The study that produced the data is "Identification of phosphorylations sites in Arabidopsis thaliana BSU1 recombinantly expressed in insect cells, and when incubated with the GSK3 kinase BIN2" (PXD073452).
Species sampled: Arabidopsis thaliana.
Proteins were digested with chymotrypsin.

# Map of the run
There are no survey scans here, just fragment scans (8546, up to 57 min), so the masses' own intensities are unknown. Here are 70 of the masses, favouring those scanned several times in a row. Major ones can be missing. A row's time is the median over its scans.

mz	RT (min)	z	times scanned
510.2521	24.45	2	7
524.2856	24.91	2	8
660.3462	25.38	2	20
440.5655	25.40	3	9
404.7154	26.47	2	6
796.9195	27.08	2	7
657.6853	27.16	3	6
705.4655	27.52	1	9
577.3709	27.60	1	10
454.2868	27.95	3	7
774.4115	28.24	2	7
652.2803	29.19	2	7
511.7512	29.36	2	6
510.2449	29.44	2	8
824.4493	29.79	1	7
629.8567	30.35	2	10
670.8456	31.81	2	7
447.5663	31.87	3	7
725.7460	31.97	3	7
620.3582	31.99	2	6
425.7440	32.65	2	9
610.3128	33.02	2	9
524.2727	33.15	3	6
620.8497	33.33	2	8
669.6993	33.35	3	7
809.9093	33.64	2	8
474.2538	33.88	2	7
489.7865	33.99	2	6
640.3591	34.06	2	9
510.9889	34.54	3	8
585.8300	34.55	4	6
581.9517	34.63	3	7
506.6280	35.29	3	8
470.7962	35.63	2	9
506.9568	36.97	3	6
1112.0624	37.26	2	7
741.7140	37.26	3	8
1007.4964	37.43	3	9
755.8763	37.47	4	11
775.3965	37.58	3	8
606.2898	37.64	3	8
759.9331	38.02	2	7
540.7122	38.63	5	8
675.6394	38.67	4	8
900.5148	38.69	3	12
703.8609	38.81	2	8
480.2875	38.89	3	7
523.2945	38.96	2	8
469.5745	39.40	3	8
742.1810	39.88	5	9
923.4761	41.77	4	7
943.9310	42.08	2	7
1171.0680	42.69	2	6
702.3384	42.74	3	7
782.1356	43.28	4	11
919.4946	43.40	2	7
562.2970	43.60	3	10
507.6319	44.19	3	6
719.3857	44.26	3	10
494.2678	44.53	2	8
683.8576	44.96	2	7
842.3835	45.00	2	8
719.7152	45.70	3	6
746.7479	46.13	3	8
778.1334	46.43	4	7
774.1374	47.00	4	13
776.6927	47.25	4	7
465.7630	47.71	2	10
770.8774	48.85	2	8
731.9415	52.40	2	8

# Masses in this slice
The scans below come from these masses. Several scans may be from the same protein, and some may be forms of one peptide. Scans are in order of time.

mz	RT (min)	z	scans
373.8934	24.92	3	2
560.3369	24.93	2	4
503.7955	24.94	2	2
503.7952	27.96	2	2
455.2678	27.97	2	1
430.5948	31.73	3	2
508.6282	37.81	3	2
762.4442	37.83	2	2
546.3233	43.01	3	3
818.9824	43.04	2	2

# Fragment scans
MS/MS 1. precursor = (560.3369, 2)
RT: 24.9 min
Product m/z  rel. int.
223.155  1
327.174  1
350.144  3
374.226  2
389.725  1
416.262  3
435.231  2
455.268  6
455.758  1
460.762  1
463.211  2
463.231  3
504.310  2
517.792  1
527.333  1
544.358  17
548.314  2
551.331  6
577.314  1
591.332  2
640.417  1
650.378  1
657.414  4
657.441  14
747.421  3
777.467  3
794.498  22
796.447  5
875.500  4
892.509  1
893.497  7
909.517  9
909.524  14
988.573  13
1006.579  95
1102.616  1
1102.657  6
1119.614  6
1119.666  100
Fragment annotation: 416.26 is y3 | 544.36 is y4 | 657.44 is y5 | 794.50 is y6 | 909.52 is y7 | 455.27 is y7²⁺ | 1006.58 is y8 | 463.23 is b4 | 988.57 is b8 | 527.33 is y4-NH3 | 640.42 is y5-NH3 | 777.47 is y6-NH3 | 892.51 is y7-NH3 | 551.33 is parent-H2O²⁺ | 1119.67 is parent | 350.14 is int PDH
Match: IPDHIKRQL [99%]
From: Shaggy-related protein kinase eta (ASK7, Q39011)

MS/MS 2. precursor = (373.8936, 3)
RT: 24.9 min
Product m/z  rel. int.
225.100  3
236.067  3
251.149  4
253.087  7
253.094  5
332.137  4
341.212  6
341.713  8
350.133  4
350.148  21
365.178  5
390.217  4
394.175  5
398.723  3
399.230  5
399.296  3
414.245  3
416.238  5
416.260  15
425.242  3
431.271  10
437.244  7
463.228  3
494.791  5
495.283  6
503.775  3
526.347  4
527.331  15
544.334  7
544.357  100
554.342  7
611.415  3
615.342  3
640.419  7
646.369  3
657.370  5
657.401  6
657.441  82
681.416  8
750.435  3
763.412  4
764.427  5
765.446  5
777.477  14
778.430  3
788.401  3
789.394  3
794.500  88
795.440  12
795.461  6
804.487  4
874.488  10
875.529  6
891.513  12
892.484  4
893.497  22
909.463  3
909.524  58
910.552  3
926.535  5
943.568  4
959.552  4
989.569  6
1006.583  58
The same neutral mass as scan 1, in a different charge state and at about the same time. Recurring here: scan 1's b4, y3, y4, y5, y6, y7 and y8.
Fragment annotation: 416.26 is y3 | 544.36 is y4 | 657.44 is y5 | 794.50 is y6 | 909.52 is y7 | 1006.58 is y8 | 463.23 is b4 | 494.79 is b8²⁺ | 399.23 is y3-NH3 | 526.35 is y4-H2O | 527.33 is y4-NH3 | 640.42 is y5-NH3 | 777.48 is y6-NH3 | 891.51 is y7-H2O | 892.48 is y7-NH3 | 989.57 is y8-NH3 | 495.28 is y8-NH3²⁺ | 225.10 is int DH-CO | 251.15 is int HI | 253.09 is int DH | 350.15 is int PDH
Match: IPDHIKRQL [99%]
From: Shaggy-related protein kinase eta (ASK7, Q39011)

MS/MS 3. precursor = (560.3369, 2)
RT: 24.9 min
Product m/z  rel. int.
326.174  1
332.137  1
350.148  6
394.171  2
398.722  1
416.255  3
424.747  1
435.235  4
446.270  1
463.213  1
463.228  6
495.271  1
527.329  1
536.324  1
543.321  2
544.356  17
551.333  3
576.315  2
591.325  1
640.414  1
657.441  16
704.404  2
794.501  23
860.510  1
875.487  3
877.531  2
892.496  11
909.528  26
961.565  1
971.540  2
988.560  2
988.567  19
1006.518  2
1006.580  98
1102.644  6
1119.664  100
Same precursor as scan 1 and at about the same time. The peaks in common include that scan's b4, b8, y3, y4, y5, y6, y7 and y8.
Fragment annotation: 416.26 is y3 | 544.36 is y4 | 657.44 is y5 | 794.50 is y6 | 909.53 is y7 | 1006.58 is y8 | 326.17 is b3 | 463.23 is b4 | 576.32 is b5 | 704.40 is b6 | 860.51 is b7 | 988.57 is b8 | 527.33 is y4-NH3 | 640.41 is y5-NH3 | 892.50 is y7-NH3 | 971.54 is b8-NH3 | 435.24 is a4 | 551.33 is parent-H2O²⁺ | 1119.66 is parent | 350.15 is int PDH | 591.33 is int PDHIK
Match: IPDHIKRQL [99%]
From: Shaggy-related protein kinase eta (ASK7, Q39011)

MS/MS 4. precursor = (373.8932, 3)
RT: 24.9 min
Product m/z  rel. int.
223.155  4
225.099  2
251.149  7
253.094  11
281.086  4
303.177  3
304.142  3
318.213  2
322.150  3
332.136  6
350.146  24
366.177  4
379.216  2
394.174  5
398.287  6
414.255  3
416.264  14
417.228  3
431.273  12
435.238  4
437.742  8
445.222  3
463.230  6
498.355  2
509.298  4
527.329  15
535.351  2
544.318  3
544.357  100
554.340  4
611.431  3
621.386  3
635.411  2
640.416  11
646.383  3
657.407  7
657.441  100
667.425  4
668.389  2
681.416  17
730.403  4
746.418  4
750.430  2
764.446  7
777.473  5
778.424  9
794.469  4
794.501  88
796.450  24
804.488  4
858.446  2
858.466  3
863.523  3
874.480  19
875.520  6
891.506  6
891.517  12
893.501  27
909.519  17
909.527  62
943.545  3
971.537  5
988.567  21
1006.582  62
Same precursor as scan 2 and at about the same time. Recurring here: that scan's b4, y3, y4, y5, y6, y7 and y8.
Fragment annotation: 416.26 is y3 | 544.36 is y4 | 657.44 is y5 | 794.50 is y6 | 909.53 is y7 | 1006.58 is y8 | 463.23 is b4 | 988.57 is b8 | 527.33 is y4-NH3 | 640.42 is y5-NH3 | 777.47 is y6-NH3 | 891.52 is y7-H2O | 445.22 is b4-H2O | 971.54 is b8-NH3 | 435.24 is a4 | 223.16 is int HI-CO | 225.10 is int DH-CO | 251.15 is int HI | 253.09 is int DH | 350.15 is int PDH | 366.18 is int DHI | 398.29 is int IKR
Match: IPDHIKRQL [99%]
From: Shaggy-related protein kinase eta (ASK7, Q39011)

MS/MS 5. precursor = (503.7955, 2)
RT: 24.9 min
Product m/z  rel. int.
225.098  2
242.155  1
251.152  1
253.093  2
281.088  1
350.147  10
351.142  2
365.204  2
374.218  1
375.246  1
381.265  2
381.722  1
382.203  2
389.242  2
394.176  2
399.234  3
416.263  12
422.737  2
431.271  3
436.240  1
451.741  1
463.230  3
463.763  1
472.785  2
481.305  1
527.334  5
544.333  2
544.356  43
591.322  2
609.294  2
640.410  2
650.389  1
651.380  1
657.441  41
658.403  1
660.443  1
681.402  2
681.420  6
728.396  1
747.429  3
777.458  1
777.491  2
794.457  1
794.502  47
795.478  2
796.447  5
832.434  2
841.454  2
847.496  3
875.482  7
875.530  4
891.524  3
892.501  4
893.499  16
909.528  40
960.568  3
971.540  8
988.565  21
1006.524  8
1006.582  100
Compared with scan 4, this peptide measures about 113.08 Da lighter. The peaks in common include that scan's y3, y4, y5, y6 and y7. Moved by the same mass: that scan's b4 to 350.15 (b3 here), b8 to 875.48 (b7 here).
Fragment annotation: 416.26 is y3 | 544.36 is y4 | 657.44 is y5 | 794.50 is y6 | 909.53 is y7 | 350.15 is b3 | 463.23 is b4 | 591.32 is b5 | 747.43 is b6 | 374.22 is b6²⁺ | 875.48 is b7 | 399.23 is y3-NH3 | 527.33 is y4-NH3 | 640.41 is y5-NH3 | 389.24 is y6-NH3²⁺ | 891.52 is y7-H2O | 892.50 is y7-NH3 | 847.50 is a7 | 1006.58 is parent | 225.10 is int DH-CO | 251.15 is int HI | 253.09 is int DH
Match: PDHIKRQL [99%]
From: Shaggy-related protein kinase eta (ASK7, Q39011)

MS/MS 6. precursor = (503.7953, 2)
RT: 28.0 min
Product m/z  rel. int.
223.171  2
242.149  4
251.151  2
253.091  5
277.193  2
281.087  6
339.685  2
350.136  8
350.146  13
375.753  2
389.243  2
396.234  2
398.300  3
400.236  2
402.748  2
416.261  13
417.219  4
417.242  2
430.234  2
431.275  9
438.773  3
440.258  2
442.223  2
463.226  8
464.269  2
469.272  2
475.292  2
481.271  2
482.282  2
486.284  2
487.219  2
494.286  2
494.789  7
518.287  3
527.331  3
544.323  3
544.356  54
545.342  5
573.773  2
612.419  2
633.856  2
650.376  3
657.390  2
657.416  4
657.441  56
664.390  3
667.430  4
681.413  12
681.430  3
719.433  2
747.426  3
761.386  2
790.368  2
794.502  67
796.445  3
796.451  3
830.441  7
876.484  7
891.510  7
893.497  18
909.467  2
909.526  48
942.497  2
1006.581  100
Same precursor as scan 5, but 3 min later. Recurring here: that scan's b3, b4, b6, y3, y4, y5, y6 and y7.
Fragment annotation: 416.26 is y3 | 544.36 is y4 | 657.44 is y5 | 794.50 is y6 | 909.53 is y7 | 350.15 is b3 | 463.23 is b4 | 747.43 is b6 | 242.15 is y2-H2O | 527.33 is y4-NH3 | 389.24 is y6-NH3²⁺ | 891.51 is y7-H2O | 719.43 is a6 | 494.79 is parent-H2O²⁺ | 1006.58 is parent | 251.15 is int HI | 253.09 is int DH
Match: PDHIKRQL [99%]
From: Shaggy-related protein kinase eta (ASK7, Q39011)

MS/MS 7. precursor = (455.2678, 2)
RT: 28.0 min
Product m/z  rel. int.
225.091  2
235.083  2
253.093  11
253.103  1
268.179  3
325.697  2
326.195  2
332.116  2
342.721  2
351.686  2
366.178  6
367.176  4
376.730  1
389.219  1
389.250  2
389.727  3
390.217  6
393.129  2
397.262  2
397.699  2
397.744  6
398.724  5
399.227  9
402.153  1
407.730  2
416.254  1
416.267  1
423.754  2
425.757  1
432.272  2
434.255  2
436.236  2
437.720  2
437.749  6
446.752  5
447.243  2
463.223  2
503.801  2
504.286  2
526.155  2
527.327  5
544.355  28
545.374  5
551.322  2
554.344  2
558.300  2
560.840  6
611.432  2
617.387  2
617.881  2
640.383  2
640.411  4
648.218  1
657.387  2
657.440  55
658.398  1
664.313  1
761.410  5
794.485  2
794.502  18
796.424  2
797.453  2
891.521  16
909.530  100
Compared with scan 6, the neutral mass is about 97.05 Da lighter. Shared peaks include that scan's y3, y4, y5 and y6. Shifted by that mass: that scan's b3 to 253.09 (b2 here), b4 to 366.18 (b3 here).
Fragment annotation: 416.27 is y3 | 544.36 is y4 | 657.44 is y5 | 794.50 is y6 | 253.09 is b2 | 366.18 is b3 | 325.70 is b5²⁺ | 389.73 is b6²⁺ | 399.23 is y3-NH3 | 527.33 is y4-NH3 | 640.41 is y5-NH3 | 235.08 is b2-H2O | 761.41 is b6-NH3 | 446.75 is parent-NH3²⁺ | 909.53 is parent
Match: DHIKRQL [99%]
From: Shaggy-related protein kinase eta (ASK7, Q39011)

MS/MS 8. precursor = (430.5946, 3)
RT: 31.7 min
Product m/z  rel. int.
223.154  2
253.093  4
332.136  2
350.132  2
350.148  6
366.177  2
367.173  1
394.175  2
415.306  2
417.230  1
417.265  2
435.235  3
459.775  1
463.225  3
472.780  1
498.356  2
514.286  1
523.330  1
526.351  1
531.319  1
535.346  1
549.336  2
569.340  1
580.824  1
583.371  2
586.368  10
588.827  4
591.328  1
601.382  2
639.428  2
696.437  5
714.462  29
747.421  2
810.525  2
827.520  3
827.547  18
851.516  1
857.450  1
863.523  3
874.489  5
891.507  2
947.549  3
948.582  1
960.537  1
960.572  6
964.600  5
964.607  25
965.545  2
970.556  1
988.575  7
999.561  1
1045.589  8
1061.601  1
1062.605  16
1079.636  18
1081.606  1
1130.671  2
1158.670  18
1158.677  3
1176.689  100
Compared with scan 1, this peptide measures about 170.10 Da heavier. Recurring here: scan 1's b4 and b8. Shifted by that mass: that scan's y3 to 586.37 (y5 here), y4 to 714.46 (y6 here), y5 to 827.55 (y7 here), y6 to 964.61 (y8 here), y7 to 1079.64 (y9 here).
Fragment annotation: 586.37 is y5 | 714.46 is y6 | 827.55 is y7 | 964.61 is y8 | 1079.64 is y9 | 1176.69 is y10 | 463.23 is b4 | 988.58 is b8 | 1158.68 is b10 | 569.34 is y5-NH3 | 810.53 is y7-NH3 | 1062.61 is y9-NH3 | 531.32 is y9-H2O²⁺ | 970.56 is b8-H2O | 435.24 is a4 | 960.57 is a8 | 253.09 is int DH | 350.15 is int PDH | 366.18 is int DHI | 535.35 is int HIKR | 591.33 is int PDHIK
Match: IPDHIKRQLGL [99%]
From: Shaggy-related protein kinase eta (ASK7, Q39011)

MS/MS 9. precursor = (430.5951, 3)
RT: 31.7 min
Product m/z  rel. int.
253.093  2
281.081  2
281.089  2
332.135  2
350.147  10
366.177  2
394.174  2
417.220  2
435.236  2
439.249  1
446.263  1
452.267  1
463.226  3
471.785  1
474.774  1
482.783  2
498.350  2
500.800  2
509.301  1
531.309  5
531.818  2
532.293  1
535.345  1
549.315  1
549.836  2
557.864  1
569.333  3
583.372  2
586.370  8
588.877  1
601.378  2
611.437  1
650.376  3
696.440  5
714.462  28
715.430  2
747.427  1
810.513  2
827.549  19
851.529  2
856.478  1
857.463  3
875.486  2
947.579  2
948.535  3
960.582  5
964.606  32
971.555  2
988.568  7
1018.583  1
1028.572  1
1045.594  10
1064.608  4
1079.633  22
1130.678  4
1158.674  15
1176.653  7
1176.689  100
The same precursor as scan 8 and at about the same time. Shared peaks include that scan's b8, b10, y5, y6, y7, y8, y9 and y10.
Fragment annotation: 586.37 is y5 | 714.46 is y6 | 827.55 is y7 | 964.61 is y8 | 1079.63 is y9 | 1176.69 is y10 | 463.23 is b4 | 988.57 is b8 | 1158.67 is b10 | 810.51 is y7-NH3 | 947.58 is y8-NH3 | 531.31 is y9-H2O²⁺ | 435.24 is a4 | 1130.68 is a10 | 253.09 is int DH | 350.15 is int PDH | 366.18 is int DHI | 535.35 is int HIKR | 747.43 is int PDHIKR
Match: IPDHIKRQLGL [99%]
From: Shaggy-related protein kinase eta (ASK7, Q39011)

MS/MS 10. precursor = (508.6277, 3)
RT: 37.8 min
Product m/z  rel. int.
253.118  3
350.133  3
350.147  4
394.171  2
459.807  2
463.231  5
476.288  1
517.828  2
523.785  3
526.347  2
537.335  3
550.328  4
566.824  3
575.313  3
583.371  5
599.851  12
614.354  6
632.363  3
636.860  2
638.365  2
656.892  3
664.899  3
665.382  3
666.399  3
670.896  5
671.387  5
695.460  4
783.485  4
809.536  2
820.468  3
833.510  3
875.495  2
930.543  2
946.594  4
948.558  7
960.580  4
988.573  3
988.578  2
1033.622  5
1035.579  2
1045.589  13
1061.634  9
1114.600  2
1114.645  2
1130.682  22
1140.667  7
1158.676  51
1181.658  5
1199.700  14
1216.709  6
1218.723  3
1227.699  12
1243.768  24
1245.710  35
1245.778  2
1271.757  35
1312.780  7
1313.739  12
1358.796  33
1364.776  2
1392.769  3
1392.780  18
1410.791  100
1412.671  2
Relative to scan 9, this peptide measures about 234.10 Da heavier. Recurring here: scan 9's b4, b8 and b10. Shifted by that mass: scan 9's y5 to 820.47 (y7 here), y6 to 948.56 (y8 here), y7 to 1061.63 (y9 here), y9 to 1313.74 (y11 here), y10 to 1410.79 (y12 here).
Fragment annotation: 253.12 is y2 | 820.47 is y7 | 948.56 is y8 | 1061.63 is y9 | 599.85 is y10²⁺ | 1313.74 is y11 | 1410.79 is y12 | 463.23 is b4 | 988.57 is b8 | 1158.68 is b10 | 1271.76 is b11 | 1358.80 is b12 | 930.54 is y8-H2O | 1392.78 is y12-H2O | 1140.67 is b10-H2O | 670.90 is b12-H2O²⁺ | 671.39 is b12-NH3²⁺ | 960.58 is a8 | 1130.68 is a10 | 1243.77 is a11 | 350.15 is int PDH | 526.35 is int IKRQ
Match: IPDHIKRQLGLSF [99%]
From: Shaggy-related protein kinase eta (ASK7, Q39011)

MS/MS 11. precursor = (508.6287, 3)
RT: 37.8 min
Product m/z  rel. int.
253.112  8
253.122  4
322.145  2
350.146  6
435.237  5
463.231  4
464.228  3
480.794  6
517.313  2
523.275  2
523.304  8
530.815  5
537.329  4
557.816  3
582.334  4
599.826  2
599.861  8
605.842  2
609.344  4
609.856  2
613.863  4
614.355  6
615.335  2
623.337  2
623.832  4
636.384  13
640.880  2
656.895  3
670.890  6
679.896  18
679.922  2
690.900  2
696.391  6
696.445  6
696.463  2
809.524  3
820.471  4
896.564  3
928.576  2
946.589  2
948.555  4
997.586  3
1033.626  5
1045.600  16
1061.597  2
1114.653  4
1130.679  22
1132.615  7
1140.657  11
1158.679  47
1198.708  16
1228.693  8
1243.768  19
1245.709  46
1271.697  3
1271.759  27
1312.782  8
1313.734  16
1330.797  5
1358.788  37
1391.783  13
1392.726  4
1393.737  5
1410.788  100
Same precursor as scan 10 and at about the same time. The peaks in common include scan 10's b11, b12, y2, y7, y8, y10²⁺, y11 and y12.
Fragment annotation: 253.12 is y2 | 820.47 is y7 | 948.56 is y8 | 1198.71 is y10 | 599.86 is y10²⁺ | 1313.73 is y11 | 1410.79 is y12 | 463.23 is b4 | 1158.68 is b10 | 1271.76 is b11 | 636.38 is b11²⁺ | 1358.79 is b12 | 679.90 is b12²⁺ | 1140.66 is b10-H2O | 670.89 is b12-H2O²⁺ | 435.24 is a4 | 1130.68 is a10 | 1243.77 is a11 | 1330.80 is a12 | 350.15 is int PDH
Match: IPDHIKRQLGLSF [98%]
From: Shaggy-related protein kinase eta (ASK7, Q39011)

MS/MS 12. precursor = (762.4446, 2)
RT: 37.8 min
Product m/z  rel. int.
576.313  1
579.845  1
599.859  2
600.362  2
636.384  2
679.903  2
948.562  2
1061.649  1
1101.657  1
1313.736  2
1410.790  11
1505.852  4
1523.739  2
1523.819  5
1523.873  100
The same neutral mass as scan 11, in a different charge state and at about the same time. Recurring here: scan 11's b11²⁺, b12²⁺, y8, y10²⁺, y11 and y12.
Fragment annotation: 948.56 is y8 | 1061.65 is y9 | 599.86 is y10²⁺ | 1313.74 is y11 | 1410.79 is y12 | 576.31 is b5 | 1101.66 is b9 | 579.85 is b10²⁺ | 636.38 is b11²⁺ | 679.90 is b12²⁺ | 1523.87 is parent | 600.36 is y10²⁺ iso1
Match: IPDHIKRQLGLSF [99%]
From: Shaggy-related protein kinase eta (ASK7, Q39011)

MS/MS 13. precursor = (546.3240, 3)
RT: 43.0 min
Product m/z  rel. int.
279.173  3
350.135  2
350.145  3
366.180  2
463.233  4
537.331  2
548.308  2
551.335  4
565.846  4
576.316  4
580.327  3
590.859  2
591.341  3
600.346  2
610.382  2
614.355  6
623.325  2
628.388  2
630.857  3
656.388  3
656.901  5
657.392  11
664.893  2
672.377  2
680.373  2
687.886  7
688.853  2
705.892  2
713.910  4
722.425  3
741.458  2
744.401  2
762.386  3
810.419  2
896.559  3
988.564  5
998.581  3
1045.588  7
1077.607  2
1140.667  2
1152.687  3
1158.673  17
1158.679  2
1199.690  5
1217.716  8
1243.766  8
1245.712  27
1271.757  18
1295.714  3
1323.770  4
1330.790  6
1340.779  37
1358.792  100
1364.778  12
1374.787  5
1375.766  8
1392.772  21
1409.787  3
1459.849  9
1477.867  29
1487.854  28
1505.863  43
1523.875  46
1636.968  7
Compared with scan 12, the neutral mass is about 113.08 Da heavier. Shared peaks include scan 12's b5. Moved by the same mass, divided by the ion's charge: scan 12's y10²⁺ to 656.39 (y11²⁺ here), y12 to 1523.88 (y13 here).
Fragment annotation: 279.17 is y2 | 656.39 is y11²⁺ | 713.91 is y12²⁺ | 1523.88 is y13 | 463.23 is b4 | 576.32 is b5 | 988.56 is b8 | 551.34 is b9²⁺ | 1158.67 is b10 | 1271.76 is b11 | 1358.79 is b12 | 1505.86 is b13 | 1409.79 is y12-NH3 | 1140.67 is b10-H2O | 1340.78 is b12-H2O | 1487.85 is b13-H2O | 1243.77 is a11 | 1330.79 is a12 | 1477.87 is a13 | 350.15 is int PDH | 366.18 is int DHI
Match: IPDHIKRQLGLSFL [99%]
From: Shaggy-related protein kinase eta (ASK7, Q39011)

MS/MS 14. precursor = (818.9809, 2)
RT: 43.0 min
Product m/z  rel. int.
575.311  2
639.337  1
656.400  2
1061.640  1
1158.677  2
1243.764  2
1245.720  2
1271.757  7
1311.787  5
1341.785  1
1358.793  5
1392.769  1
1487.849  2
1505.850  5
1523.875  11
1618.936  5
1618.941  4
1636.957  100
The same neutral mass as scan 13, at another charge and at about the same time. Shared peaks include that scan's b10, b11, b12, b13, y11²⁺ and y13.
Fragment annotation: 1061.64 is y9 | 1311.79 is y11 | 656.40 is y11²⁺ | 1523.88 is y13 | 1158.68 is b10 | 1271.76 is b11 | 1358.79 is b12 | 1505.85 is b13 | 1487.85 is b13-H2O | 1243.76 is a11 | 1636.96 is parent
Match: IPDHIKRQLGLSFL [99%]
From: Shaggy-related protein kinase eta (ASK7, Q39011)

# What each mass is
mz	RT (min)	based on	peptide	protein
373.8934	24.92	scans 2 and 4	IPDHIKRQL	ASK7
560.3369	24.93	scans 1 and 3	IPDHIKRQL	ASK7
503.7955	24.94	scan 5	PDHIKRQL	ASK7
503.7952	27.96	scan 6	PDHIKRQL	ASK7
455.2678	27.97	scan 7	DHIKRQL	ASK7
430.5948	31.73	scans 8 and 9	IPDHIKRQLGL	ASK7
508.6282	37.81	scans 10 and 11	IPDHIKRQLGLSF	ASK7
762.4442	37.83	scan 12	IPDHIKRQLGLSF	ASK7
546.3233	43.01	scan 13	IPDHIKRQLGLSFL	ASK7
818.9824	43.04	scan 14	IPDHIKRQLGLSFL	ASK7

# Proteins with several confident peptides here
- Scans 1, 2, 3, 4, 5, 6, 7, 8, 9, 10, 11, 12, 13 and 14: 6 peptides of Shaggy-related protein kinase eta (ASK7, Q39011). These scans cover residues 362-375 of its 380 residues.